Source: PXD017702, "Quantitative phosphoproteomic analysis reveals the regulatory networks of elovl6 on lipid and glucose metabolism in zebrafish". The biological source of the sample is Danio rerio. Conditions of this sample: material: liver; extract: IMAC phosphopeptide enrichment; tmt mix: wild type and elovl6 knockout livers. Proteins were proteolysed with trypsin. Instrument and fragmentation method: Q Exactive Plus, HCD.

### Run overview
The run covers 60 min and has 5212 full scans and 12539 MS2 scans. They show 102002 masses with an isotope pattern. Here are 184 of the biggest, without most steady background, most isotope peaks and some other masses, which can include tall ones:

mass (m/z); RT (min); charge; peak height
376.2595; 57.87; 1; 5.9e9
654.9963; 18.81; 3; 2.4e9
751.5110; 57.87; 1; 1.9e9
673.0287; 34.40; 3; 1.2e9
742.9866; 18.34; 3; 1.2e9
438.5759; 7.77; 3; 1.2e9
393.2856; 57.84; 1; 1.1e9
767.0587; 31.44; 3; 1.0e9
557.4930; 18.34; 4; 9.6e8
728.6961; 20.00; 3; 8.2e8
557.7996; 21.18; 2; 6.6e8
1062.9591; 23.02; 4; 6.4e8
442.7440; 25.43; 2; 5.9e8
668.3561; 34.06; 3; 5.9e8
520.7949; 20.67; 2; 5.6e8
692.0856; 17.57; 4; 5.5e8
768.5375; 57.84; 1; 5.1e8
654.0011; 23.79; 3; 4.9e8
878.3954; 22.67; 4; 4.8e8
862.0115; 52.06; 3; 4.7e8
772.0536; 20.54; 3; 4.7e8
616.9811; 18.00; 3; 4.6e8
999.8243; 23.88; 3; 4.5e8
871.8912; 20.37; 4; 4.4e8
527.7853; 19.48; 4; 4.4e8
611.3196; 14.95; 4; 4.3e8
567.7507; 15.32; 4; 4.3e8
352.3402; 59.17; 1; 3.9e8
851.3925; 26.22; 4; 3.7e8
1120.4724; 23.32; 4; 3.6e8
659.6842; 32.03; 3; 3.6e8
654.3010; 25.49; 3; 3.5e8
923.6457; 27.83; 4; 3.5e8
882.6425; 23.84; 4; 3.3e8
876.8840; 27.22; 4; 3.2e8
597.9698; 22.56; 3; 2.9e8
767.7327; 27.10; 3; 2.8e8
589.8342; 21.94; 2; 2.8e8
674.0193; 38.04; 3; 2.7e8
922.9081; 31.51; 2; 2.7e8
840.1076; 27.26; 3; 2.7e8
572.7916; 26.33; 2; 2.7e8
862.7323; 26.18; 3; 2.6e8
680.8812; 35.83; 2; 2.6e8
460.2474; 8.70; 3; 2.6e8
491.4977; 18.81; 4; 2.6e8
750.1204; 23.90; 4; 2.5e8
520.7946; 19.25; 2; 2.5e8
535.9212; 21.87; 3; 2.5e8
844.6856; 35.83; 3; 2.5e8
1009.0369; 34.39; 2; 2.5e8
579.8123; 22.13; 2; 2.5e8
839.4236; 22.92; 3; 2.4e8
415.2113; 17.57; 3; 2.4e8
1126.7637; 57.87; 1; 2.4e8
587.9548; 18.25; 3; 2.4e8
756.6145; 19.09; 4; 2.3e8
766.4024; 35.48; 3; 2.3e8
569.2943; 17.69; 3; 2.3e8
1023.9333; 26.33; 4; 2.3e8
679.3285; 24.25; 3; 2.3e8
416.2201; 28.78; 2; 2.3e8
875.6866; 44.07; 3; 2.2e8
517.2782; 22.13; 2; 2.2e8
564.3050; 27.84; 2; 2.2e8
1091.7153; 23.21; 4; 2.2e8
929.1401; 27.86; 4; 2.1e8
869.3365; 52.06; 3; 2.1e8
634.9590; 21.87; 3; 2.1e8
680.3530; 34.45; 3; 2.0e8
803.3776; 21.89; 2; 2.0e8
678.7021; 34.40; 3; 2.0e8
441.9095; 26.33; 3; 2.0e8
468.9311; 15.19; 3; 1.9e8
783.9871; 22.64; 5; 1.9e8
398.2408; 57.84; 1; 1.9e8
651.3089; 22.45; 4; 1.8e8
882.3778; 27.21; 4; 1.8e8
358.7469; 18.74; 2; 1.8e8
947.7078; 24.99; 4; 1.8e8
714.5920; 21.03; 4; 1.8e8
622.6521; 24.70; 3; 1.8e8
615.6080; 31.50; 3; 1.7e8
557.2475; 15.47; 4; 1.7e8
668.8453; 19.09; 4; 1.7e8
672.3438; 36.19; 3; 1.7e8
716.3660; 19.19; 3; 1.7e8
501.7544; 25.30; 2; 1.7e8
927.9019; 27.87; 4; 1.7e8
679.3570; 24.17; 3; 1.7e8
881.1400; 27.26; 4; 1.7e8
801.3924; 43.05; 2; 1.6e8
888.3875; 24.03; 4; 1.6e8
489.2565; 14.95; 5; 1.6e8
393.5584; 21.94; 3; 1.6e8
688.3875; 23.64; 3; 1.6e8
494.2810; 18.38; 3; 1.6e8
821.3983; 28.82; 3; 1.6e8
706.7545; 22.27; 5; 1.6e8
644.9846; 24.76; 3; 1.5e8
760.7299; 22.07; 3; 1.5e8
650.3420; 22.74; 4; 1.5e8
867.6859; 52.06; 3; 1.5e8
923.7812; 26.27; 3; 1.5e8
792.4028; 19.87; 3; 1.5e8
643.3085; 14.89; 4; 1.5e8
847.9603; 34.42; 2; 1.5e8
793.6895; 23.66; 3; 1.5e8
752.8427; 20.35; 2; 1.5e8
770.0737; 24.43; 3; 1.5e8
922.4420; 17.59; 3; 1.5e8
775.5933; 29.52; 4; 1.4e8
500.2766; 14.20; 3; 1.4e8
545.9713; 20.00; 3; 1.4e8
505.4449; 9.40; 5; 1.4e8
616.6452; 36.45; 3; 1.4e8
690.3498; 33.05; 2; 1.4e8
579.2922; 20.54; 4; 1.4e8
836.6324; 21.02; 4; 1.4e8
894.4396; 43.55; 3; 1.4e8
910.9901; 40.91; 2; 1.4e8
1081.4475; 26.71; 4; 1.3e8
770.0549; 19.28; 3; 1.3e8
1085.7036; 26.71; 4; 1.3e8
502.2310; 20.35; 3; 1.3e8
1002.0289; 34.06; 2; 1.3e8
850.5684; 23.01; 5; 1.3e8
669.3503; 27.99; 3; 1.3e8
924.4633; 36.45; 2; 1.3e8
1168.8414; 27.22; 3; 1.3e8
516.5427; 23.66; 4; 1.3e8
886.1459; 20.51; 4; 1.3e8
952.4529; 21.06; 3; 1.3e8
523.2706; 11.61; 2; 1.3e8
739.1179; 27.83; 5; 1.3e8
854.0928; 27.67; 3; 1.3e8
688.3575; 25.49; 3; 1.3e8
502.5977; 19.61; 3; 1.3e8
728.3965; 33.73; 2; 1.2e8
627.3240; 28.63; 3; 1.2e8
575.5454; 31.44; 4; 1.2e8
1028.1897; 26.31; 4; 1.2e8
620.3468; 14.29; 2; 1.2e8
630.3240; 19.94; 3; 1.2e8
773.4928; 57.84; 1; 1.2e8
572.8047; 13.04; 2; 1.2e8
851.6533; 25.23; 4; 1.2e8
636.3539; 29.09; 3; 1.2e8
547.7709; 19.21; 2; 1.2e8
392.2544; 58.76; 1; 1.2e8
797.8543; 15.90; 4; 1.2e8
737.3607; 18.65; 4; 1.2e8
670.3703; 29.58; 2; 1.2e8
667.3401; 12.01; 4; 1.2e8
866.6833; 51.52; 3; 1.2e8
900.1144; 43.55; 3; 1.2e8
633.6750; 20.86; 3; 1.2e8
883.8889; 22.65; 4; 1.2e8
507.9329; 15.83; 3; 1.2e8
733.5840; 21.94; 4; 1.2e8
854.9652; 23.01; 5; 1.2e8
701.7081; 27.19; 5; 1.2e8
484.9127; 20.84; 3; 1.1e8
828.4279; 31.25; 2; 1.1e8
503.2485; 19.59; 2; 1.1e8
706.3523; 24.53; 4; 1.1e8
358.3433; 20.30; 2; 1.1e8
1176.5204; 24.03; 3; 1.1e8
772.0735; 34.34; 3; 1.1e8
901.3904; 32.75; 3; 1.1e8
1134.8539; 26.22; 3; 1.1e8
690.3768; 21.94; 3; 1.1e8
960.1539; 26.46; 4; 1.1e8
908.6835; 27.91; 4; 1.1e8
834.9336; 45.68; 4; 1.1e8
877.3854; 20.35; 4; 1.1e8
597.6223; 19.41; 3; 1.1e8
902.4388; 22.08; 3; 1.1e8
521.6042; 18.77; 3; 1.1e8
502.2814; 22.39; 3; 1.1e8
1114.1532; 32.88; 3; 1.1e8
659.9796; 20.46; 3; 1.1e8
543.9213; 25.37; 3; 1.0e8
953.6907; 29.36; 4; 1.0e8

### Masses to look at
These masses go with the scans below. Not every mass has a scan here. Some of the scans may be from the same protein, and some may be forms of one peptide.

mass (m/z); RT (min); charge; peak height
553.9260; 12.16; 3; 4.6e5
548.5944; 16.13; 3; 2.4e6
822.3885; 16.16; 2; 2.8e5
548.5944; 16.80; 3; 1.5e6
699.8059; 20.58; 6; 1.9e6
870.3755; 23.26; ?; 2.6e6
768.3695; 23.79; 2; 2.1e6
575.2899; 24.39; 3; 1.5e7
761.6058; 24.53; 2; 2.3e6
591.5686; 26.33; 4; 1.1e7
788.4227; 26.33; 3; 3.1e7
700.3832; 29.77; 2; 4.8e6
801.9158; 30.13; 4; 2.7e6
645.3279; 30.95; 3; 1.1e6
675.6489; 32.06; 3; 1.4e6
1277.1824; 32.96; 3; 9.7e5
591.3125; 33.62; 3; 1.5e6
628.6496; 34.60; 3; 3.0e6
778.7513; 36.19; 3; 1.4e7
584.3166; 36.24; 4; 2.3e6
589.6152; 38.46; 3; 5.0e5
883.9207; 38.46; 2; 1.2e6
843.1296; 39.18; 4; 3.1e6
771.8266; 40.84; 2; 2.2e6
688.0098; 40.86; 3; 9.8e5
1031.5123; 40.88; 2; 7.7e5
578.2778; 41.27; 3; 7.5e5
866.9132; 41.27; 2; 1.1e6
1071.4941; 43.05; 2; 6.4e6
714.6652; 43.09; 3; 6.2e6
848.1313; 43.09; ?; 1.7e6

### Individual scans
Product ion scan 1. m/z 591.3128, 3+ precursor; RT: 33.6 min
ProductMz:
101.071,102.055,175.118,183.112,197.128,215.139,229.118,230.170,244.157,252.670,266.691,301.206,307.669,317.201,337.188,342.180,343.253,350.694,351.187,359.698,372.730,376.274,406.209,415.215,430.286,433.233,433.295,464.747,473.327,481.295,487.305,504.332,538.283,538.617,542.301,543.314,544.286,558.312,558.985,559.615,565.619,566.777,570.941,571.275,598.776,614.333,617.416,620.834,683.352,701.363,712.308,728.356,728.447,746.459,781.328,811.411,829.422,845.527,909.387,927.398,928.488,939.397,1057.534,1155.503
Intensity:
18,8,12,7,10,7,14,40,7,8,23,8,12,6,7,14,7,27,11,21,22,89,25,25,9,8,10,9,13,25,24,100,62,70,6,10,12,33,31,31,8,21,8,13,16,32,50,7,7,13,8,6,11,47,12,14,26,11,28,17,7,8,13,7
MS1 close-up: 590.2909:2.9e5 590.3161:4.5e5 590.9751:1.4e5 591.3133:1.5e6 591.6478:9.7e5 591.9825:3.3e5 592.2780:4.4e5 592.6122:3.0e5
Suggested sequence: [TMT6plex]-SIS[Phospho]DSQVEIQK[TMT6plex]
Reliability: 99%
Protein: Arfaptin-1 isoform X1 (arfip1, A0AC58GU18)
Fragment annotation: 376.274 y1 | 504.332 y2 | 252.670 y2^2 | 617.416 y3 | 746.459 y4 | 845.527 y5 | 317.201 b1 | 430.286 b2 | 712.308 b4 | 927.398 b6 | 1155.503 b8 | 244.157 y2-NH3^2 | 728.447 y4-H2O | 614.333 b4-H3PO4 | 701.363 b5-H3PO4 | 781.328 b5-H2O | 829.422 b6-H3PO4 | 909.387 b6-H2O | 928.488 b7-H3PO4 | 1057.534 b8-H3PO4 | 229.118 internal VE | 101.071 immonium Q | 102.055 immonium E | 230.170 whole tag

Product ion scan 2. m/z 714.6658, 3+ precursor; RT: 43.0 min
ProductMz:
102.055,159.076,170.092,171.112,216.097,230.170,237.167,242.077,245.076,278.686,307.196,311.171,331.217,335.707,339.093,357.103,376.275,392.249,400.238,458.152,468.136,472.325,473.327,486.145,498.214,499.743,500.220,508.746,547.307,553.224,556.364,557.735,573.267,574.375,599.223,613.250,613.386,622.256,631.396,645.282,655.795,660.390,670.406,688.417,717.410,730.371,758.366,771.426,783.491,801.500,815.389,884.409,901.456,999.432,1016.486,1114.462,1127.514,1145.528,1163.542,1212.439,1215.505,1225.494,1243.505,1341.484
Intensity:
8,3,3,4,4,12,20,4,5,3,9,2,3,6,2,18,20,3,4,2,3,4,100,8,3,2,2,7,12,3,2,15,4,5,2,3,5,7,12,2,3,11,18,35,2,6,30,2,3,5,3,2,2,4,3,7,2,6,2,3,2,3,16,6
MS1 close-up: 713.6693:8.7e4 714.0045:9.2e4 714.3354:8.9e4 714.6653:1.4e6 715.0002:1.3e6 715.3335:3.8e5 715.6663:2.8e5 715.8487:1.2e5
Suggested sequence: [TMT6plex]-TS[Phospho]FIGS[Phospho]DDELGGTPK[TMT6plex]
Reliability: 95%
Protein: Rho GTPase-activating protein 35 (arhgap35a, E7F8G5)
Fragment annotation: 376.275 y1 | 473.327 y2 | 237.167 y2^2 | 574.375 y3 | 631.396 y4 | 688.417 y5 | 801.500 y6 | 331.217 b1 | 498.214 b2 | 645.282 b3 | 758.366 b4 | 815.389 b5 | 1212.439 b8 | 1341.484 b9 | 556.364 y3-H2O | 278.686 y3-H2O^2 | 613.386 y4-H2O | 307.196 y4-H2O^2 | 670.406 y5-H2O | 335.707 y5-H2O^2 | 783.491 y6-H2O | 392.249 y6-H2O^2 | 400.238 b2-H3PO4 | 547.307 b3-H3PO4 | 660.390 b4-H3PO4 | 717.410 b5-H3PO4 | 884.409 b6-H3PO4 | 999.432 b7-H3PO4 | 1114.462 b8-H3PO4 | 1243.505 b9-H3PO4 | 730.371 a4 | 159.076 internal GT | 171.112 internal IG | 216.097 internal GGT | 245.076 internal DE | 102.055 immonium E | 230.170 whole tag

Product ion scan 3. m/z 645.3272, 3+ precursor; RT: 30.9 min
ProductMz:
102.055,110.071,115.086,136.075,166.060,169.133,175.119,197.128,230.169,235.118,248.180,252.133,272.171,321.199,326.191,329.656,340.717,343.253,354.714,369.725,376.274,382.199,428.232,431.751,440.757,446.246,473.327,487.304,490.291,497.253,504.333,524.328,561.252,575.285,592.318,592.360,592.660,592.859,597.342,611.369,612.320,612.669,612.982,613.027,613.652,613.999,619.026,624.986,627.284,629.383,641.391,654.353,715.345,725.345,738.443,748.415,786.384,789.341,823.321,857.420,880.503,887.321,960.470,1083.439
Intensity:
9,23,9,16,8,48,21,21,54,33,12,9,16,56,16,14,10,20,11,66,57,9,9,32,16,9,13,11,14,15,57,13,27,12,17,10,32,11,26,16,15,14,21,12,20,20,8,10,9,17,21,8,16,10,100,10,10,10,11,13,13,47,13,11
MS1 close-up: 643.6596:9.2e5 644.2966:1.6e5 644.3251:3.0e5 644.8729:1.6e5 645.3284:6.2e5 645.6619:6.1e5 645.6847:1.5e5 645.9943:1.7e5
Suggested sequence: [TMT6plex]-M[Oxidation]DS[Phospho]PMPVIPHQK[TMT6plex]
Reliability: 99%
Protein: LIM domain-binding protein 3b isoform X1 (ldb3b, A0A8M2B2Z1)
Fragment annotation: 376.274 y1 | 504.333 y2 | 641.391 y3 | 321.199 y3^2 | 738.443 y4 | 369.725 y4^2 | 524.328 y7^2 | 887.321 b5 | 1083.439 b7 | 487.304 y2-NH3 | 428.232 b2-CH4SO | 561.252 b3-H3PO4 | 789.341 b5-H3PO4 | 823.321 b5-CH4SO | 612.669 precursor-H3PO4^3 | 110.071 immonium H | 230.169 whole tag

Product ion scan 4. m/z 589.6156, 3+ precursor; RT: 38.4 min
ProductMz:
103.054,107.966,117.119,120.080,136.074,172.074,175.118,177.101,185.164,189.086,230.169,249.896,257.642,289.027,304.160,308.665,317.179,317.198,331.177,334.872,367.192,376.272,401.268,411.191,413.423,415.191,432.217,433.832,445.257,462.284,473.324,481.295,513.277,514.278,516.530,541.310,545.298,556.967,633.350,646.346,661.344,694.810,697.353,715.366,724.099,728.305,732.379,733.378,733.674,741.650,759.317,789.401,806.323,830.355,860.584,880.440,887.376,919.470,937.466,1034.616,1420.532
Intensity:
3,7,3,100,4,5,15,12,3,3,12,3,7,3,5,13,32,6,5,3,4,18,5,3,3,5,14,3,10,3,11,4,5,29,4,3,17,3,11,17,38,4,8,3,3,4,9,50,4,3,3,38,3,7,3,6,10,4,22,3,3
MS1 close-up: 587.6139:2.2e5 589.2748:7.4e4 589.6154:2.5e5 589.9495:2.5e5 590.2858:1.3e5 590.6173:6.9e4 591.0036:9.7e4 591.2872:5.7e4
Suggested sequence: [TMT6plex]-SQS[Phospho]FAGFSTLQER
Reliability: 99%
Protein: Rho family-interacting cell polarization regulator 2 (ripor2, Q1LU99)
Fragment annotation: 175.118 y1 | 304.160 y2 | 432.217 y3 | 545.298 y4 | 646.346 y5 | 733.378 y6 | 367.192 y6^2 | 880.440 y7 | 937.466 y8 | 317.198 b1 | 445.257 b2 | 759.317 b4 | 830.355 b5 | 887.376 b6 | 415.191 y3-NH3 | 715.366 y6-H2O | 514.278 b3-H3PO4 | 661.344 b4-H3PO4 | 732.379 b5-H3PO4 | 789.401 b6-H3PO4 | 189.086 internal ST | 120.080 immonium F | 230.169 whole tag

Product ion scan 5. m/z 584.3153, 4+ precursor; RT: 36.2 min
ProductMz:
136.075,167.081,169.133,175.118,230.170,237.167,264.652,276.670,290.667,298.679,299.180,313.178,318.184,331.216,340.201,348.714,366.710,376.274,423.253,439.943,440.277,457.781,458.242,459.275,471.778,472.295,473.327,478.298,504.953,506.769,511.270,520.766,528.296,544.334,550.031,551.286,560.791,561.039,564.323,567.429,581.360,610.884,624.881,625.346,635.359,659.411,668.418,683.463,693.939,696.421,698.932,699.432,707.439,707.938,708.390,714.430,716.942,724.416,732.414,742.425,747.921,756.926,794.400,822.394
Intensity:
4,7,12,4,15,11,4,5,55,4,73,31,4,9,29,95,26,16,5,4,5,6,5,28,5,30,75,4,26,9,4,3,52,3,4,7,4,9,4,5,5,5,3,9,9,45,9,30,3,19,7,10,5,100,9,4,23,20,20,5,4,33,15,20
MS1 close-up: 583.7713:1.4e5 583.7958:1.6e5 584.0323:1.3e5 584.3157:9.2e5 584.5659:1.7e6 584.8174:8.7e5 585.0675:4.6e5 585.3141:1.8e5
Suggested sequence: [TMT6plex]-TQS[Phospho]PVPPVNRVS[Phospho]PLPK[TMT6plex]
Reliability: 99%
Protein: LIM domain only protein 7 isoform X1 (lmo7a, A0A8M9QJL3)
Fragment annotation: 376.274 y1 | 473.327 y2 | 237.167 y2^2 | 683.463 y4 | 756.926 y11^2 | 504.953 y11^3 | 331.216 b1 | 459.275 b2 | 822.394 b5 | 610.884 y9-H3PO4^2 | 659.411 y10-H3PO4^2 | 707.938 y11-H3PO4^2 | 747.921 y11-H2O^2 | 528.296 b3-H3PO4 | 625.346 b4-H3PO4 | 724.416 b5-H3PO4 | 794.400 a5 | 564.323 internal PPVNR | 230.170 whole tag

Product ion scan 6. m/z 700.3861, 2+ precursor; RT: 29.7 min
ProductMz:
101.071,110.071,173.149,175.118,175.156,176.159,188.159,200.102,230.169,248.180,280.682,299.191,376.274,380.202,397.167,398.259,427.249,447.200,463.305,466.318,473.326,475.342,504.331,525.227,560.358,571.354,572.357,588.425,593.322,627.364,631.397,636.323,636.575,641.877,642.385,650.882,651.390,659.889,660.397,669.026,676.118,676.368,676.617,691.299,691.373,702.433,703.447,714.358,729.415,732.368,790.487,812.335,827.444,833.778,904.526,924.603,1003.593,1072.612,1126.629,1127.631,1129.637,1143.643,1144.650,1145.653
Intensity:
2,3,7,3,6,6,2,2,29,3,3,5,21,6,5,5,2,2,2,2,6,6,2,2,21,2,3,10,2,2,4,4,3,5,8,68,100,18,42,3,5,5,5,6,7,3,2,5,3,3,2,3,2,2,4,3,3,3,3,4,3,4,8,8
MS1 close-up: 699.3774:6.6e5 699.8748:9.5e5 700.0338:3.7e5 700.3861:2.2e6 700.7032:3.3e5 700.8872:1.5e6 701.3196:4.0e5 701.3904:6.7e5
Suggested sequence: [TMT6plex]-S[Phospho]VNSDIVK[TMT6plex]
Reliability: 99%
Protein: LIM domain only protein 7 isoform X1 (lmo7a, A0A8M9QJL3)
Fragment annotation: 376.274 y1 | 475.342 y2 | 588.425 y3 | 703.447 y4 | 790.487 y5 | 904.526 y6 | 1003.593 y7 | 397.167 b1 | 812.335 b5 | 398.259 b2-H3PO4 | 714.358 b5-H3PO4 | 827.444 b6-H3PO4 | 651.390 precursor-H3PO4^2 | 691.373 precursor-H2O^2 | 230.169 whole tag

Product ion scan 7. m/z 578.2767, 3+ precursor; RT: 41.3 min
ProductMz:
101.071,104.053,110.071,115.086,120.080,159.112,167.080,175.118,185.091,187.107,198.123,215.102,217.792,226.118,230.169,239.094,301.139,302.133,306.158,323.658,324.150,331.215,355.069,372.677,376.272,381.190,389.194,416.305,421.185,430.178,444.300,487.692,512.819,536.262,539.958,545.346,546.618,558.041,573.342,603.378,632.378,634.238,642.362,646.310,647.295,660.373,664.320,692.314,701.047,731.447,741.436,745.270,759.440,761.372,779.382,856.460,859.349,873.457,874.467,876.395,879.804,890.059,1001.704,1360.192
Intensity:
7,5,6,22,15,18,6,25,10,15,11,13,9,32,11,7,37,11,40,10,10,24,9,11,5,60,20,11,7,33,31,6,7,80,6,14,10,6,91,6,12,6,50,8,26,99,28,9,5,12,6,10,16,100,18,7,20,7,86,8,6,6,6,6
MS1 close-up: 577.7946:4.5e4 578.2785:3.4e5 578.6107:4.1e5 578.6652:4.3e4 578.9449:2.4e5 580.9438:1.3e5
Suggested sequence: [TMT6plex]-TLESVDPQFT[Phospho]MR
Reliability: 99%
Protein: Leucine-rich repeat and calponin homology domain-containing protein 1 isoform X1 (lrch1, A0A8M9QG10)
Fragment annotation: 175.118 y1 | 306.158 y2 | 634.238 y4 | 859.349 y6 | 430.178 y6^2 | 487.692 y7^2 | 331.215 b1 | 444.300 b2 | 573.342 b3 | 660.373 b4 | 759.440 b5 | 874.467 b6 | 389.194 y3-H3PO4 | 536.262 y4-H3PO4 | 664.320 y5-H3PO4 | 745.270 y5-NH3 | 761.372 y6-H3PO4 | 381.190 y6-H3PO4^2 | 876.395 y7-H3PO4 | 642.362 b4-H2O | 741.436 b5-H2O | 856.460 b6-H2O | 416.305 a2 | 545.346 a3 | 632.378 a4 | 731.447 a5 | 159.112 internal SV-CO | 187.107 internal SV | 198.123 internal PQ-CO | 215.102 internal VD | 226.118 internal PQ | 302.133 internal SVD | 101.071 immonium Q | 104.053 immonium M | 120.080 immonium F | 230.169 whole tag

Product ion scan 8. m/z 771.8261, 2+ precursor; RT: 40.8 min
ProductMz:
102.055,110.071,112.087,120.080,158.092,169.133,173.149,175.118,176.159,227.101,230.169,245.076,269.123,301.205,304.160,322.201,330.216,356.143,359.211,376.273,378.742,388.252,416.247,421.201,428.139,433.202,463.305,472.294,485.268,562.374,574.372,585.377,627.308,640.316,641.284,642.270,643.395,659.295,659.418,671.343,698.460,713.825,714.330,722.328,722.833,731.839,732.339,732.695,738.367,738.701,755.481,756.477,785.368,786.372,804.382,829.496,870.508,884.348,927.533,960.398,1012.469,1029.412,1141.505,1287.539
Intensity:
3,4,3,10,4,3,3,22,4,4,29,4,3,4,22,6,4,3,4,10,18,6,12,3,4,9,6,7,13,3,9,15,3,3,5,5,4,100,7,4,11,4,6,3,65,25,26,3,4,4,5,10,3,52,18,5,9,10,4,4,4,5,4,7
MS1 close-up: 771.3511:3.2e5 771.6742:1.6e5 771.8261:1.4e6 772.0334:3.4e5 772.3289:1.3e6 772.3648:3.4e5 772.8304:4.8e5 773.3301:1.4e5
Suggested sequence: [TMT6plex]-WS[Phospho]WDPEEER
Reliability: 99%
Protein: LIM domain only protein 7 isoform X1 (lmo7a, A0A8M9QJL3)
Fragment annotation: 175.118 y1 | 304.160 y2 | 433.202 y3 | 659.295 y5 | 960.398 y7 | 416.247 b1 | 884.348 b4 | 158.092 y1-NH3 | 641.284 y5-H2O | 642.270 y5-NH3 | 1029.412 y8-H3PO4 | 485.268 b2-H3PO4 | 671.343 b3-H3PO4 | 786.372 b4-H3PO4 | 1012.469 b6-H3PO4 | 1141.505 b7-H3PO4 | 388.252 a1 | 722.833 precursor-H3PO4^2 | 227.101 internal PE | 356.143 internal PEE | 102.055 immonium E | 112.087 immonium R-NH3 | 230.169 whole tag

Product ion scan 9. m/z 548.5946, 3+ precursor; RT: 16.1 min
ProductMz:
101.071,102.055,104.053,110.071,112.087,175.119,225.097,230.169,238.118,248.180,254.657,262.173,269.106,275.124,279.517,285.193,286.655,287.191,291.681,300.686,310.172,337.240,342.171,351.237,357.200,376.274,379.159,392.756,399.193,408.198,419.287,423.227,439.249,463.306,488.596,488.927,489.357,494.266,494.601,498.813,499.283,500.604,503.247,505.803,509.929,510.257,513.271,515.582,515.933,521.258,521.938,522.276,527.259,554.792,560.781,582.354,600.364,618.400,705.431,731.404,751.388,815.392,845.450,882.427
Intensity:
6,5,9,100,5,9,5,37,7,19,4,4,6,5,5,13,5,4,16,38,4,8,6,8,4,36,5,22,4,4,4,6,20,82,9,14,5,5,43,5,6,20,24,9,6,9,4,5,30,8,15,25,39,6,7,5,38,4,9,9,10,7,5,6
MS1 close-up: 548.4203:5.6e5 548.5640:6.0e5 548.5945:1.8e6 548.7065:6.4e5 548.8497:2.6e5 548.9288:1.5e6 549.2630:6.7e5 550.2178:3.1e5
Suggested sequence: [TMT6plex]-GM[Oxidation]S[Phospho]PTNMHSK[TMT6plex]
Reliability: 85%
Other possibilities: [TMT6plex]-GM[Oxidation]SPT[Phospho]NMHSK[TMT6plex] [15%]
Protein: Histone-lysine N-methyltransferase SETD1B-A (setd1ba, Q1LY77)
Fragment annotation, taking the likeliest candidate: 376.274 y1 | 463.306 y2 | 600.364 y3 | 300.686 y3^2 | 731.404 y4 | 845.450 y5 | 423.227 y5^2 | 522.276 y7^2 | 287.191 b1 | 582.354 y3-H2O | 291.681 y3-H2O^2 | 357.200 y4-H2O^2 | 513.271 y7-H2O^2 | 503.247 b3-H3PO4 | 815.392 b6-H3PO4 | 515.933 precursor-H3PO4^3 | 527.259 precursor-CH4SO^3 | 225.097 internal HS | 269.106 internal MH | 104.053 immonium M | 110.071 immonium H | 230.169 whole tag

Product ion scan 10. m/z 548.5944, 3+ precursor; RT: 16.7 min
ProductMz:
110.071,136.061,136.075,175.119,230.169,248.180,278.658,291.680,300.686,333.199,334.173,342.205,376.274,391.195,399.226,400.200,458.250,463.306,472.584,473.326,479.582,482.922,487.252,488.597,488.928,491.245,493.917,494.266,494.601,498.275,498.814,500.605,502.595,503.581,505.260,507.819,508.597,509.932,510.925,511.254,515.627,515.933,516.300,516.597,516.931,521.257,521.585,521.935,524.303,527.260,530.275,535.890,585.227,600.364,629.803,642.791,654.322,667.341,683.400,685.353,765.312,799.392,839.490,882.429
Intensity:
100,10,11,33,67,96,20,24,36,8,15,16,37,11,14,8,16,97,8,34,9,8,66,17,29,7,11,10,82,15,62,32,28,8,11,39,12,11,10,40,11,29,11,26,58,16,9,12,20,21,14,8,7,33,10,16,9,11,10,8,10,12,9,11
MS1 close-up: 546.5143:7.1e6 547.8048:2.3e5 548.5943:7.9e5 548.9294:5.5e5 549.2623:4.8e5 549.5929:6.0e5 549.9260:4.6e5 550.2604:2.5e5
Same precursor as scan 9. A modification may sit on another residue here, which would move the fragments between the two sites. Shared peaks include that scan's y1, y2, y3 and y3^2.
Suggested sequence: [TMT6plex]-GMS[Phospho]PTNM[Oxidation]HSK[TMT6plex]
Reliability: 99%
Protein: Histone-lysine N-methyltransferase SETD1B-A (setd1ba, Q1LY77)
Fragment annotation: 376.274 y1 | 463.306 y2 | 600.364 y3 | 300.686 y3^2 | 530.275 y7^2 | 585.227 b3 | 291.680 y3-H2O^2 | 683.400 y4-CH4SO | 498.275 y7-CH4SO^2 | 487.252 b3-H3PO4 | 685.353 b5-H3PO4 | 765.312 b5-H2O | 799.392 b6-H3PO4 | 515.933 precursor-H3PO4^3 | 527.260 precursor-CH4SO^3 | 110.071 immonium H | 230.169 whole tag

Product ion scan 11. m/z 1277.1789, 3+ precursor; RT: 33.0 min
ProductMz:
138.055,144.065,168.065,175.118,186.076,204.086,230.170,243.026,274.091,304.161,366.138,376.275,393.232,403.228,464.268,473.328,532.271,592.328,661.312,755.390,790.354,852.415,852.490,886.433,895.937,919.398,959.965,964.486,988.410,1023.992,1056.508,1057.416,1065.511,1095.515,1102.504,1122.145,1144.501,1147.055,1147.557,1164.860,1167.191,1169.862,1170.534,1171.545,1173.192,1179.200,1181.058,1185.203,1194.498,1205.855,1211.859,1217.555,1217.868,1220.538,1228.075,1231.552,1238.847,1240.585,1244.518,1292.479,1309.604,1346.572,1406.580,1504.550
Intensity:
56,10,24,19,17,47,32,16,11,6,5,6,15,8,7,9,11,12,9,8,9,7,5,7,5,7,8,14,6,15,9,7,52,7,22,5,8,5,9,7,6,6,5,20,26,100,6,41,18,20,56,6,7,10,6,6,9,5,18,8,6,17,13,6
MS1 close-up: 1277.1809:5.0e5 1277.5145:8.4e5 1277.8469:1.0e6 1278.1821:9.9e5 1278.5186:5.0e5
Suggested sequence: [TMT6plex]-YAQYMTDEDK[TMT6plex]SQQT[Phospho]PDHS[Phospho]S[Phospho]EEEEVER
Reliability: 99%
Protein: LIM domain only protein 7 isoform X1 (lmo7a, A0A8M9QJL3)
Fragment annotation: 175.118 y1 | 304.161 y2 | 403.228 y3 | 532.271 y4 | 661.312 y5 | 790.354 y6 | 919.398 y7 | 393.232 b1 | 464.268 b2 | 592.328 b3 | 755.390 b4 | 886.433 b5 | 1102.504 b7 | 1231.552 b8 | 1346.572 b9 | 852.415 b10^2 | 895.937 b11^2 | 959.965 b12^2 | 1023.992 b13^2 | 1220.538 b16^2 | 988.410 y8-H3PO4 | 1292.479 y10-H3PO4 | 1504.550 y12-H3PO4 | 1065.511 b14-H3PO4^2 | 1171.545 b16-H3PO4^2 | 1244.518 precursor-H3PO4^3 | 230.170 whole tag

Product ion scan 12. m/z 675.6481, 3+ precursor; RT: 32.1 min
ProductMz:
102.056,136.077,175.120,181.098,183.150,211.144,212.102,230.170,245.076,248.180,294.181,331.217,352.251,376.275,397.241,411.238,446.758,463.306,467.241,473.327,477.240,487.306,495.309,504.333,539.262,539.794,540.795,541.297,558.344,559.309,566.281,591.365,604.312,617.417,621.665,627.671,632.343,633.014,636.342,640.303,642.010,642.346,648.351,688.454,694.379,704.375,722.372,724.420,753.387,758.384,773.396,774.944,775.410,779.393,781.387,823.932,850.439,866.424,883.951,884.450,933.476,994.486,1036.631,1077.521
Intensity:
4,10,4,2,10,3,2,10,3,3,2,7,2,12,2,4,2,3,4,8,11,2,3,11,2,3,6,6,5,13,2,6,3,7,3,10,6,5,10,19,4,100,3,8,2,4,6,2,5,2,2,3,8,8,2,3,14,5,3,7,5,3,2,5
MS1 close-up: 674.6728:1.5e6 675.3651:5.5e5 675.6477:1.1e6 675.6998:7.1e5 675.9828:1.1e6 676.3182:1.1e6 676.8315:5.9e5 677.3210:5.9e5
Suggested sequence: [TMT6plex]-TPMYGSQT[Phospho]PIYGTGSR
Reliability: 99%
Protein: Transcription elongation factor SPT5 (supt5h, Q9DDT5)
Fragment annotation: 175.120 y1 | 477.240 y5 | 640.303 y6 | 753.387 y7 | 850.439 y8 | 331.217 b1 | 559.309 b3 | 722.372 b4 | 779.393 b5 | 866.424 b6 | 994.486 b7 | 933.476 y9-H3PO4 | 467.241 y9-H3PO4^2 | 541.297 b3-H2O | 1077.521 b8-H3PO4 | 694.379 a4 | 136.077 immonium Y | 230.170 whole tag

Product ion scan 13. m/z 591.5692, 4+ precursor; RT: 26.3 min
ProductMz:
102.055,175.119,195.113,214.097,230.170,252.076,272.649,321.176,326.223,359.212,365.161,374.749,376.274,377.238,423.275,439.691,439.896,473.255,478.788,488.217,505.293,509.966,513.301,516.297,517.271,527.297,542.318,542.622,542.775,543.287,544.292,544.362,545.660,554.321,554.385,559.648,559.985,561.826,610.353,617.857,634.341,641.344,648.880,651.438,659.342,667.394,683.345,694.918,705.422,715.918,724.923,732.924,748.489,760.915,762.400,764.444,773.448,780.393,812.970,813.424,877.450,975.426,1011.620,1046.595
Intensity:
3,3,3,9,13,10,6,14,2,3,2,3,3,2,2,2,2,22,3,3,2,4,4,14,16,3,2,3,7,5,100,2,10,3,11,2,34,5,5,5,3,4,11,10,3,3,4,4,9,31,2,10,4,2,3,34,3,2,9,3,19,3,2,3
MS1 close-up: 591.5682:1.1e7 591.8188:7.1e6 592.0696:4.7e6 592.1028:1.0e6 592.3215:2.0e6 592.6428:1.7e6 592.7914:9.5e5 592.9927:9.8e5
Suggested sequence: [TMT6plex]-ENAPPPPVK[TMT6plex]PPPS[Phospho]PASSR
Reliability: 98%
Protein: WAS/WASL-interacting protein family member 2b (wipf2b, Q6IR48)
Fragment annotation: 175.119 y1 | 517.271 y5 | 439.691 y8^2 | 975.426 y9 | 488.217 y9^2 | 542.622 y13^3 | 359.212 b1 | 473.255 b2 | 544.292 b3 | 641.344 b4 | 694.918 b9^2 | 683.345 y7-H3PO4 | 780.393 y8-H3PO4 | 877.450 y9-H3PO4 | 617.857 y10-H3PO4^2 | 667.394 y11-H3PO4^2 | 715.918 y12-H3PO4^2 | 764.444 y13-H3PO4^2 | 812.970 y14-H3PO4^2 | 516.297 a3 | 195.113 internal PP | 554.385 internal PVK[TMT6plex] | 651.438 internal PPVK[TMT6plex] | 748.489 internal PPPVK[TMT6plex] | 102.055 immonium E | 230.170 whole tag

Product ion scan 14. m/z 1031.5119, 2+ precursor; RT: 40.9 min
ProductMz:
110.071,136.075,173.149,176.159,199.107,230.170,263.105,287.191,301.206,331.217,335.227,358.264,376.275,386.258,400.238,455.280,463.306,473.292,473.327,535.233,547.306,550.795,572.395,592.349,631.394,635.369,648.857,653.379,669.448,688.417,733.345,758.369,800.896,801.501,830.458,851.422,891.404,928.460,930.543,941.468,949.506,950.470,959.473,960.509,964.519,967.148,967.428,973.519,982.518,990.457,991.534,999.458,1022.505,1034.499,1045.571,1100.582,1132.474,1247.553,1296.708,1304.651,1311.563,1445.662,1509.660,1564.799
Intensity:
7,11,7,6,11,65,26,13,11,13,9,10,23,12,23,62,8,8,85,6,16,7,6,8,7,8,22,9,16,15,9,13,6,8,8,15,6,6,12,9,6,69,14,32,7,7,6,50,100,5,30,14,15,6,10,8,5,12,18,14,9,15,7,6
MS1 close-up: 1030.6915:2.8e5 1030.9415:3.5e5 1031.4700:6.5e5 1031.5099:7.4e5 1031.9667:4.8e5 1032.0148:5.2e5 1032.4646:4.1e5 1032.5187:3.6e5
Relative to scan 2, the neutral mass is about 79.97 Da lighter. Shared peaks include scan 2's b1, b4, y1, y2, y4, y5 and y6. Shifted by that mass: that scan's b8 to 1132.474.
Suggested sequence: [TMT6plex]-TS[Phospho]FIGSDDELGGTPK[TMT6plex]
Reliability: 99%
Protein: Rho GTPase-activating protein 35 (arhgap35a, E7F8G5)
Fragment annotation: 376.275 y1 | 473.327 y2 | 631.394 y4 | 688.417 y5 | 801.501 y6 | 930.543 y7 | 1045.571 y8 | 1304.651 y11 | 1564.799 y13 | 331.217 b1 | 758.369 b4 | 1132.474 b8 | 358.264 y1-H2O | 400.238 b2-H3PO4 | 547.306 b3-H3PO4 | 1034.499 b8-H3PO4 | 982.518 precursor-H3PO4^2 | 1022.505 precursor-H2O^2 | 230.170 whole tag

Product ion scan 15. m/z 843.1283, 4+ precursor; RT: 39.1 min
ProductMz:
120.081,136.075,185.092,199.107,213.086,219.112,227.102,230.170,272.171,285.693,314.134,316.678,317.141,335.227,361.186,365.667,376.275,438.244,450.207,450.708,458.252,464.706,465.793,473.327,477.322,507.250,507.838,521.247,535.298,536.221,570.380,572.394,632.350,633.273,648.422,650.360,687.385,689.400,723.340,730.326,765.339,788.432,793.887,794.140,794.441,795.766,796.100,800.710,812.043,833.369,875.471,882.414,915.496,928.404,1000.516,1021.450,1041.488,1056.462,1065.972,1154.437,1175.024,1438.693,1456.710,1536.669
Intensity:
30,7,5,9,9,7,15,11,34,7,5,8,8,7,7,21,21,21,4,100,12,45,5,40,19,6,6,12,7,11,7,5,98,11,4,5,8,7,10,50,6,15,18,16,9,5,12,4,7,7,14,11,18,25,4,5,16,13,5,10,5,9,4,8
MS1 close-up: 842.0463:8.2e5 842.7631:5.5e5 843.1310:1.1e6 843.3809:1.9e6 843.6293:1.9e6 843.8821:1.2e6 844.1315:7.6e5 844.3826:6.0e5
Suggested sequence: unknown

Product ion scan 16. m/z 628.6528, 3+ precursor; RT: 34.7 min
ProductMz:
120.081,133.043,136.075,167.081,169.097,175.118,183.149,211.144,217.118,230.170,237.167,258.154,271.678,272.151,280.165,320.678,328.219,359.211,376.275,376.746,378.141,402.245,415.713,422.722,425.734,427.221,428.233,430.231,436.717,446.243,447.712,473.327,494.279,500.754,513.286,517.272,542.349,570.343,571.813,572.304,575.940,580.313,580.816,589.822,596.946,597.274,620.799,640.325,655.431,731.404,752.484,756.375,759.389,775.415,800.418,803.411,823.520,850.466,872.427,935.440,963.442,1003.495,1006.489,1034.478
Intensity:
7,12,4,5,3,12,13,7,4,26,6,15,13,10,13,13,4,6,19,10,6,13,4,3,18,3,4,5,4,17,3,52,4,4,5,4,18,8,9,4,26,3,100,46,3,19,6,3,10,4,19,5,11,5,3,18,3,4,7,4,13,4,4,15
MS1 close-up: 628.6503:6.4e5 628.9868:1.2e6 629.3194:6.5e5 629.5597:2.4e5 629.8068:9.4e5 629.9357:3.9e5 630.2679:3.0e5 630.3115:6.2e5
Suggested sequence: [TMT6plex]-ESPPYC[Carbamidomethyl]APLS[Phospho]PK[TMT6plex]
Reliability: 99%
Protein: Sex comb on midleg-like protein 2 isoform X1 (LOC100330797, A0AC58IN04)
Fragment annotation: 376.275 y1 | 473.327 y2 | 237.167 y2^2 | 640.325 y3 | 850.466 y5 | 425.734 y5^2 | 359.211 b1 | 446.243 b2 | 803.411 b5 | 963.442 b6 | 1034.478 b7 | 542.349 y3-H3PO4 | 271.678 y3-H3PO4^2 | 655.431 y4-H3PO4 | 328.219 y4-H3PO4^2 | 752.484 y5-H3PO4 | 376.746 y5-H3PO4^2 | 823.520 y6-H3PO4 | 428.233 b2-H2O | 775.415 a5 | 935.440 a6 | 1006.489 a7 | 378.141 internal PLS[Phospho] | 133.043 immonium C(cam) | 136.075 immonium Y | 230.170 whole tag

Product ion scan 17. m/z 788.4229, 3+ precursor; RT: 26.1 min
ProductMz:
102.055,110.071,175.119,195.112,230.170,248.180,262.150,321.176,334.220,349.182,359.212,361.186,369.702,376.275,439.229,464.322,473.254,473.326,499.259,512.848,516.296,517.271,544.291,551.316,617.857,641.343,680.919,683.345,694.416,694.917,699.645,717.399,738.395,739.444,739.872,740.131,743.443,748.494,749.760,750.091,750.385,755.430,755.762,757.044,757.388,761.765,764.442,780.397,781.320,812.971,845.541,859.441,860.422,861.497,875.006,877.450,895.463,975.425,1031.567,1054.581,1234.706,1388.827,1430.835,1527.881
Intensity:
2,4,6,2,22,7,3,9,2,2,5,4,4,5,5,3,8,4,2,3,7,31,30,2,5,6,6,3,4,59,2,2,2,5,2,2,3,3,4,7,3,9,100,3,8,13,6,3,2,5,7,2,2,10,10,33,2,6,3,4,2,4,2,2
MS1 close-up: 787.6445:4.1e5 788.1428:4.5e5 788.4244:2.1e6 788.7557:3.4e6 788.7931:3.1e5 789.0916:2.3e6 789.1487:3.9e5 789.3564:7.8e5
Same neutral mass as scan 13, in a different charge state and at about the same time. Shared peaks include that scan's b1, b2, b3, b4, b9^2, y1, y5 and y9.
Suggested sequence: [TMT6plex]-ENAPPPPVK[TMT6plex]PPPS[Phospho]PASSR
Reliability: 99%
Protein: WAS/WASL-interacting protein family member 2b (wipf2b, Q6IR48)
Fragment annotation: 175.119 y1 | 262.150 y2 | 349.182 y3 | 517.271 y5 | 781.320 y7 | 975.425 y9 | 359.212 b1 | 473.254 b2 | 544.291 b3 | 641.343 b4 | 738.395 b5 | 1031.567 b8 | 1388.827 b9 | 694.917 b9^2 | 743.443 b10^2 | 499.259 y5-H2O | 683.345 y7-H3PO4 | 780.397 y8-H3PO4 | 877.450 y9-H3PO4 | 439.229 y9-H3PO4^2 | 1234.706 y10-H3PO4 | 617.857 y10-H3PO4^2 | 1430.835 y12-H3PO4 | 1527.881 y13-H3PO4 | 764.442 y13-H3PO4^2 | 812.971 y14-H3PO4^2 | 861.497 y15-H3PO4^2 | 875.006 b13-H3PO4^2 | 516.296 a3 | 755.762 precursor-H3PO4^3 | 195.112 internal PP | 748.494 internal PPPVK[TMT6plex] | 845.541 internal PPPPVK[TMT6plex] | 102.055 immonium E | 230.170 whole tag

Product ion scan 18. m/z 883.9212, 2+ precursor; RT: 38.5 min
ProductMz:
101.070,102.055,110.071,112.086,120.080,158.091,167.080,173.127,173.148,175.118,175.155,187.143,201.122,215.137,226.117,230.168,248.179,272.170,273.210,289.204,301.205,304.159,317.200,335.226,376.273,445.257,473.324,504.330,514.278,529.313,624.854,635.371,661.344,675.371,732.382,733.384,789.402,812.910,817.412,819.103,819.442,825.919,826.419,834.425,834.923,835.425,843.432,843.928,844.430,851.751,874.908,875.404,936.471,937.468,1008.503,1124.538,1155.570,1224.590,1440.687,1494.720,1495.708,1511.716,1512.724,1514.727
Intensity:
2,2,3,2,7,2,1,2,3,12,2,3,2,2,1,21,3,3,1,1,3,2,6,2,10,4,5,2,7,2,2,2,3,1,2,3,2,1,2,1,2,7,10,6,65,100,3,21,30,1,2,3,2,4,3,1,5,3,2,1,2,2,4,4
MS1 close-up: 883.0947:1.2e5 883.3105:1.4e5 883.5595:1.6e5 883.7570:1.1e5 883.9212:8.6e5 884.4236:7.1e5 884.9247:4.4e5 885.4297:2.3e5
The same neutral mass as scan 4, at another charge and at about the same time. Shared peaks include scan 4's b1, b2, y1, y2, y6 and y8.
Suggested sequence: [TMT6plex]-SQS[Phospho]FAGFSTLQER
Reliability: 99%
Protein: Rho family-interacting cell polarization regulator 2 (ripor2, Q1LU99)
Fragment annotation: 175.118 y1 | 304.159 y2 | 733.384 y6 | 937.468 y8 | 1008.503 y9 | 1155.570 y10 | 317.200 b1 | 445.257 b2 | 158.091 y1-NH3 | 1224.590 y11-H3PO4 | 514.278 b3-H3PO4 | 661.344 b4-H3PO4 | 732.382 b5-H3PO4 | 789.402 b6-H3PO4 | 936.471 b7-H3PO4 | 1124.538 b9-H3PO4 | 1494.720 b12-H3PO4 | 289.204 a1 | 834.923 precursor-H3PO4^2 | 874.908 precursor-H2O^2 | 875.404 precursor-NH3^2 | 101.070 immonium Q | 102.055 immonium E | 112.086 immonium R-NH3 | 120.080 immonium F | 230.168 whole tag | 835.425 precursor-H3PO4^2 isotope

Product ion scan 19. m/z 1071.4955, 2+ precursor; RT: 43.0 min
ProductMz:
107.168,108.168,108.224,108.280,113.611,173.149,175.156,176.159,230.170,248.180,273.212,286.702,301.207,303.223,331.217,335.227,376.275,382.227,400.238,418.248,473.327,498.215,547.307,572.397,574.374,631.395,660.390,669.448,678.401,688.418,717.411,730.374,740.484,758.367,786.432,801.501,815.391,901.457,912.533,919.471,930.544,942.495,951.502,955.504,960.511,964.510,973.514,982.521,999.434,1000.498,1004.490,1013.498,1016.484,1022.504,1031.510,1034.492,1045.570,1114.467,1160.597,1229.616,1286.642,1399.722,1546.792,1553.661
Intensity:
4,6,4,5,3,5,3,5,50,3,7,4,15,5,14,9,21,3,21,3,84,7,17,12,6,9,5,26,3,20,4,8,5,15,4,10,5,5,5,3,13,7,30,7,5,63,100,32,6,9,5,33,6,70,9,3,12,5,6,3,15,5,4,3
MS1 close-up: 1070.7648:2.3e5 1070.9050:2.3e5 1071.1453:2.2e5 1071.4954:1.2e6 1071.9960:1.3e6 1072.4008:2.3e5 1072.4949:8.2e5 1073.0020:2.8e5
The same neutral mass as scan 2, at another charge and at about the same time. Shared peaks include scan 2's b4, b5, y1, y2, y3, y4, y5 and y6.
Suggested sequence: [TMT6plex]-TS[Phospho]FIGS[Phospho]DDELGGTPK[TMT6plex]
Reliability: 99%
Protein: Rho GTPase-activating protein 35 (arhgap35a, E7F8G5)
Fragment annotation: 376.275 y1 | 473.327 y2 | 574.374 y3 | 631.395 y4 | 688.418 y5 | 801.501 y6 | 930.544 y7 | 1045.570 y8 | 1160.597 y9 | 331.217 b1 | 498.215 b2 | 758.367 b4 | 815.391 b5 | 912.533 y7-H2O | 1229.616 y10-H3PO4 | 1286.642 y11-H3PO4 | 1399.722 y12-H3PO4 | 1546.792 y13-H3PO4 | 400.238 b2-H3PO4 | 547.307 b3-H3PO4 | 660.390 b4-H3PO4 | 717.411 b5-H3PO4 | 999.434 b7-H3PO4 | 1114.467 b8-H3PO4 | 303.223 a1 | 730.374 a4 | 1022.504 precursor-H3PO4^2 | 230.170 whole tag

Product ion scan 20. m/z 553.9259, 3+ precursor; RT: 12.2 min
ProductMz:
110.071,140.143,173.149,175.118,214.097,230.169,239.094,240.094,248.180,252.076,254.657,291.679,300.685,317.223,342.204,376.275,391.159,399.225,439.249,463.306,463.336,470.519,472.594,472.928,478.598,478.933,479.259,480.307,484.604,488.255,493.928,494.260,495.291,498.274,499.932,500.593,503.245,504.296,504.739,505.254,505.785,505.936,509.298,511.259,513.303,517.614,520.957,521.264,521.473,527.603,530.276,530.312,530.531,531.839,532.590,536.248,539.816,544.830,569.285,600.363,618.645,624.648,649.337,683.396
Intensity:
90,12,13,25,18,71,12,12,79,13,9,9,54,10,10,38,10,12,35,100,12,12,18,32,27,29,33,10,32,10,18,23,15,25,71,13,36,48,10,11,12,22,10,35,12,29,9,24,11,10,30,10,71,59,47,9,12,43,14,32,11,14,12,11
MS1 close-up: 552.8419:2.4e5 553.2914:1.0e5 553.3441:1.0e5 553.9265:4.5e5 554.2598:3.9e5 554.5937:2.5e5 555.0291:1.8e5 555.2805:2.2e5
Compared with scan 9, the neutral mass is about 15.99 Da heavier. The peaks in common include that scan's y1, y2, y3 and y3^2. Moved by the same mass, divided by the ion's charge: that scan's y7^2 to 530.276.
Suggested sequence: [TMT6plex]-GM[Oxidation]S[Phospho]PTNM[Oxidation]HSK[TMT6plex]
Reliability: 85%
Protein: Histone-lysine N-methyltransferase SETD1B-A (setd1ba, Q1LY77)
Fragment annotation: 376.275 y1 | 463.306 y2 | 600.363 y3 | 300.685 y3^2 | 530.276 y7^2 | 291.679 y3-H2O^2 | 683.396 y4-CH4SO | 498.274 y7-CH4SO^2 | 503.245 b3-H3PO4 | 521.264 precursor-H3PO4^3 | 532.590 precursor-CH4SO^3 | 110.071 immonium H | 230.169 whole tag

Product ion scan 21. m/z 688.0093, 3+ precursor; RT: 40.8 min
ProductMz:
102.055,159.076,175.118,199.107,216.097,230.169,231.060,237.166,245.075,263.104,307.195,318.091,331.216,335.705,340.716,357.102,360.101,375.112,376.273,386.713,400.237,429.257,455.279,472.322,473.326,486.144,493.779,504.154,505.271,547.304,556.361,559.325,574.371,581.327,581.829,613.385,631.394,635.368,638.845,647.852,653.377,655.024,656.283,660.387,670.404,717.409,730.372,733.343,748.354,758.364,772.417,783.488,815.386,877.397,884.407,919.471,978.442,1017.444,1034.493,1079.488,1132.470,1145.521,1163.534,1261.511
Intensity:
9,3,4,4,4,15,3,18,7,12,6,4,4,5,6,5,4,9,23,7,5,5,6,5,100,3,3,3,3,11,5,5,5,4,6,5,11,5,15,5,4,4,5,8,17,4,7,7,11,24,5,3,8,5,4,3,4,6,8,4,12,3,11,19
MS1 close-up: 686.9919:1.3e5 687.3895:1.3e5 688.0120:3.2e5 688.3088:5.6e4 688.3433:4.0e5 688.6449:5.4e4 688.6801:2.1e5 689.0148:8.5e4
The same neutral mass as scan 14, at another charge and at about the same time. The peaks in common include that scan's b1, b4, b8, y1, y2 and y4.
Suggested sequence: [TMT6plex]-TS[Phospho]FIGSDDELGGTPK[TMT6plex]
Reliability: 98%
Protein: Rho GTPase-activating protein 35 (arhgap35a, E7F8G5)
Fragment annotation: 376.273 y1 | 473.326 y2 | 237.166 y2^2 | 574.371 y3 | 631.394 y4 | 331.216 b1 | 758.364 b4 | 815.386 b5 | 1017.444 b7 | 1132.470 b8 | 1261.511 b9 | 556.361 y3-H2O | 613.385 y4-H2O | 307.195 y4-H2O^2 | 670.404 y5-H2O | 335.705 y5-H2O^2 | 783.488 y6-H2O | 400.237 b2-H3PO4 | 547.304 b3-H3PO4 | 660.387 b4-H3PO4 | 717.409 b5-H3PO4 | 884.407 b6-H2O | 919.471 b7-H3PO4 | 1034.493 b8-H3PO4 | 1163.534 b9-H3PO4 | 730.372 a4 | 159.076 internal GT | 199.107 internal TP | 216.097 internal GGT | 231.060 internal DD | 245.075 internal DE | 318.091 internal SDD | 360.101 internal DDE | 375.112 internal GSDD | 102.055 immonium E | 230.169 whole tag

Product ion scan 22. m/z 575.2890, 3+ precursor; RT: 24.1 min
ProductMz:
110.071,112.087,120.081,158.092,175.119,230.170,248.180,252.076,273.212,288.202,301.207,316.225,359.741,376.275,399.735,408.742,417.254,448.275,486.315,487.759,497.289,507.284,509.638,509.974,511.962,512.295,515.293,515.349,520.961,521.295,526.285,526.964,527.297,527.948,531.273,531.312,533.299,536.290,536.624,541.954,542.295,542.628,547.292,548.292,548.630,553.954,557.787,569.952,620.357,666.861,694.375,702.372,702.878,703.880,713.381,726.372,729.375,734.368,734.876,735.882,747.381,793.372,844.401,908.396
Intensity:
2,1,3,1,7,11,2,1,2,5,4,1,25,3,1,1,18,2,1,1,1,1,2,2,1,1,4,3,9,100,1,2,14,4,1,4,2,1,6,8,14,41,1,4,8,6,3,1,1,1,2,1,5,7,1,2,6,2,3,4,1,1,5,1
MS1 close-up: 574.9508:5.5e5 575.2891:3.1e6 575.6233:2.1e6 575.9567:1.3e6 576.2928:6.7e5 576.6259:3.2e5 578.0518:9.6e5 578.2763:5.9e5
Suggested sequence: [TMT6plex]-AFT[Phospho]M[Oxidation]DDSVK[TMT6plex]R
Reliability: 99%
Protein: LIM domain only protein 7 isoform X1 (lmo7a, A0A8M9QJL3)
Fragment annotation: 175.119 y1 | 316.225 y3^2 | 359.741 y4^2 | 417.254 y5^2 | 301.207 b1 | 448.275 b2 | 158.092 y1-NH3 | 515.349 y2-NH3 | 408.742 y5-NH3^2 | 531.312 b3-H3PO4 | 793.372 b5-H3PO4 | 908.396 b6-H3PO4 | 273.212 a1 | 542.628 precursor-H3PO4^3 | 553.954 precursor-CH4SO^3 | 112.087 immonium R-NH3 | 120.081 immonium F | 230.170 whole tag

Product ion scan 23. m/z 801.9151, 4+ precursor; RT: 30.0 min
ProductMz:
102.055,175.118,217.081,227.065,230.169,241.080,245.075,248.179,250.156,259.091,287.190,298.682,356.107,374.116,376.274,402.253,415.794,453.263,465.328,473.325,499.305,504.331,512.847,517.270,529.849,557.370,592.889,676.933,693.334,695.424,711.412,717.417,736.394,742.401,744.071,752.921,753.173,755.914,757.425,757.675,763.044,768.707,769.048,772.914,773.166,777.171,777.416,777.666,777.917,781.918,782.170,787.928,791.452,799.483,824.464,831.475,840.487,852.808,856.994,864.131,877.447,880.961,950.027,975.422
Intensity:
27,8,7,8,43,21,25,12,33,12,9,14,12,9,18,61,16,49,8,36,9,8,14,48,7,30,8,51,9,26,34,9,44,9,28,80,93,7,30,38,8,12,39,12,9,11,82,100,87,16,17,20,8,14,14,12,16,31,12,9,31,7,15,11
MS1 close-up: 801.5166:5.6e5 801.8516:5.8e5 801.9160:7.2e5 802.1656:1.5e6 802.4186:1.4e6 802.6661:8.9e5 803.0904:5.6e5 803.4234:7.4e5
Suggested sequence: [TMT6plex]-GPS[Phospho]PAPVRENAPPPPVK[TMT6plex]PPPS[Phospho]PASSR
Reliability: 45%
Protein: WAS/WASL-interacting protein family member 2b (wipf2b, Q6IR48), if the peptide is right
Fragment annotation: 175.118 y1 | 517.270 y5 | 975.422 y9 | 287.190 b1 | 693.334 b11^2 | 744.071 b17^3 | 877.447 y9-H3PO4 | 453.263 b3-H3PO4 | 777.416 precursor-H3PO4^4 | 102.055 immonium E | 230.169 whole tag | 777.666 precursor-H3PO4^4 isotope | 777.917 precursor-H3PO4^4 2nd isotope

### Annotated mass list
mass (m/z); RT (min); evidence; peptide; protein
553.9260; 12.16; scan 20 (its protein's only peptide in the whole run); [TMT6plex]-GM[Oxidation]S[Phospho]PTNM[Oxidation]HSK[TMT6plex]; setd1ba (rests on one peptide)
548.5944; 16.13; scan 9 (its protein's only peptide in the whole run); [TMT6plex]-GM[Oxidation]S[Phospho]PTNMHSK[TMT6plex] (site uncertain); setd1ba (rests on one peptide)
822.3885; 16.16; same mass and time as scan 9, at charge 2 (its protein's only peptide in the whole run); [TMT6plex]-GM[Oxidation]S[Phospho]PTNMHSK[TMT6plex] (site uncertain); setd1ba (rests on one peptide)
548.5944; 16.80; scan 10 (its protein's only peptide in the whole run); [TMT6plex]-GMS[Phospho]PTNM[Oxidation]HSK[TMT6plex]; setd1ba (rests on one peptide)
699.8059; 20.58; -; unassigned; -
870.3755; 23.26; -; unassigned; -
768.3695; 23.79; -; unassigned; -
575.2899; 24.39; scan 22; [TMT6plex]-AFT[Phospho]M[Oxidation]DDSVK[TMT6plex]R; lmo7a
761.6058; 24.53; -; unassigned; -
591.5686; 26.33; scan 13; [TMT6plex]-ENAPPPPVK[TMT6plex]PPPS[Phospho]PASSR; wipf2b
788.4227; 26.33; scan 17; [TMT6plex]-ENAPPPPVK[TMT6plex]PPPS[Phospho]PASSR; wipf2b
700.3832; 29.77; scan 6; [TMT6plex]-S[Phospho]VNSDIVK[TMT6plex]; lmo7a
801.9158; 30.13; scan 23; [TMT6plex]-GPS[Phospho]PAPVRENAPPPPVK[TMT6plex]PPPS[Phospho]PASSR (only a guess); wipf2b, if the peptide is right
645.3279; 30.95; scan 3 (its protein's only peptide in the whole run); [TMT6plex]-M[Oxidation]DS[Phospho]PMPVIPHQK[TMT6plex]; ldb3b (rests on one peptide)
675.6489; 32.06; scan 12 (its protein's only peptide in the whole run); [TMT6plex]-TPMYGSQT[Phospho]PIYGTGSR; supt5h (rests on one peptide)
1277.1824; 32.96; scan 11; [TMT6plex]-YAQYMTDEDK[TMT6plex]SQQT[Phospho]PDHS[Phospho]S[Phospho]EEEEVER; lmo7a
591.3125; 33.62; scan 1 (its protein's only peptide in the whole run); [TMT6plex]-SIS[Phospho]DSQVEIQK[TMT6plex]; arfip1 (rests on one peptide)
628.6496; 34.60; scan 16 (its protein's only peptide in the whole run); [TMT6plex]-ESPPYC[Carbamidomethyl]APLS[Phospho]PK[TMT6plex]; Sex comb on midleg-like protein 2 isoform X1 (A0AC58IN04) (rests on one peptide)
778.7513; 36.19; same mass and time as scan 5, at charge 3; [TMT6plex]-TQS[Phospho]PVPPVNRVS[Phospho]PLPK[TMT6plex]; lmo7a
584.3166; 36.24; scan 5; [TMT6plex]-TQS[Phospho]PVPPVNRVS[Phospho]PLPK[TMT6plex]; lmo7a
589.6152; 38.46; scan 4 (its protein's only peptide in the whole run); [TMT6plex]-SQS[Phospho]FAGFSTLQER; ripor2 (rests on one peptide)
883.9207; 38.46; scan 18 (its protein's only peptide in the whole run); [TMT6plex]-SQS[Phospho]FAGFSTLQER; ripor2 (rests on one peptide)
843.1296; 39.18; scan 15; unassigned; -
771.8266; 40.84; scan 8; [TMT6plex]-WS[Phospho]WDPEEER; lmo7a
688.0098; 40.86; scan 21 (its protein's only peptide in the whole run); [TMT6plex]-TS[Phospho]FIGSDDELGGTPK[TMT6plex]; arhgap35a (rests on one peptide)
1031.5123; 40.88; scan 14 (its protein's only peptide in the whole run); [TMT6plex]-TS[Phospho]FIGSDDELGGTPK[TMT6plex]; arhgap35a (rests on one peptide)
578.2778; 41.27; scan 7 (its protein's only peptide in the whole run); [TMT6plex]-TLESVDPQFT[Phospho]MR; lrch1 (rests on one peptide)
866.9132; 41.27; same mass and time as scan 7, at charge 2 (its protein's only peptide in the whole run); [TMT6plex]-TLESVDPQFT[Phospho]MR; lrch1 (rests on one peptide)
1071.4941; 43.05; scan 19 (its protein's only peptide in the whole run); [TMT6plex]-TS[Phospho]FIGS[Phospho]DDELGGTPK[TMT6plex]; arhgap35a (rests on one peptide)
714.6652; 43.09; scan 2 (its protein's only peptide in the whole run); [TMT6plex]-TS[Phospho]FIGS[Phospho]DDELGGTPK[TMT6plex]; arhgap35a (rests on one peptide)
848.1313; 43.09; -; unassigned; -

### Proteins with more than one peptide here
- Scans 5, 6, 8, 11 and 22: 5 peptides of LIM domain only protein 7 isoform X1 (lmo7a, A0A8M9QJL3). These scans cover residues 846-853, 1089-1098, 1115-1156 and 1391-1399 of its 1893 residues.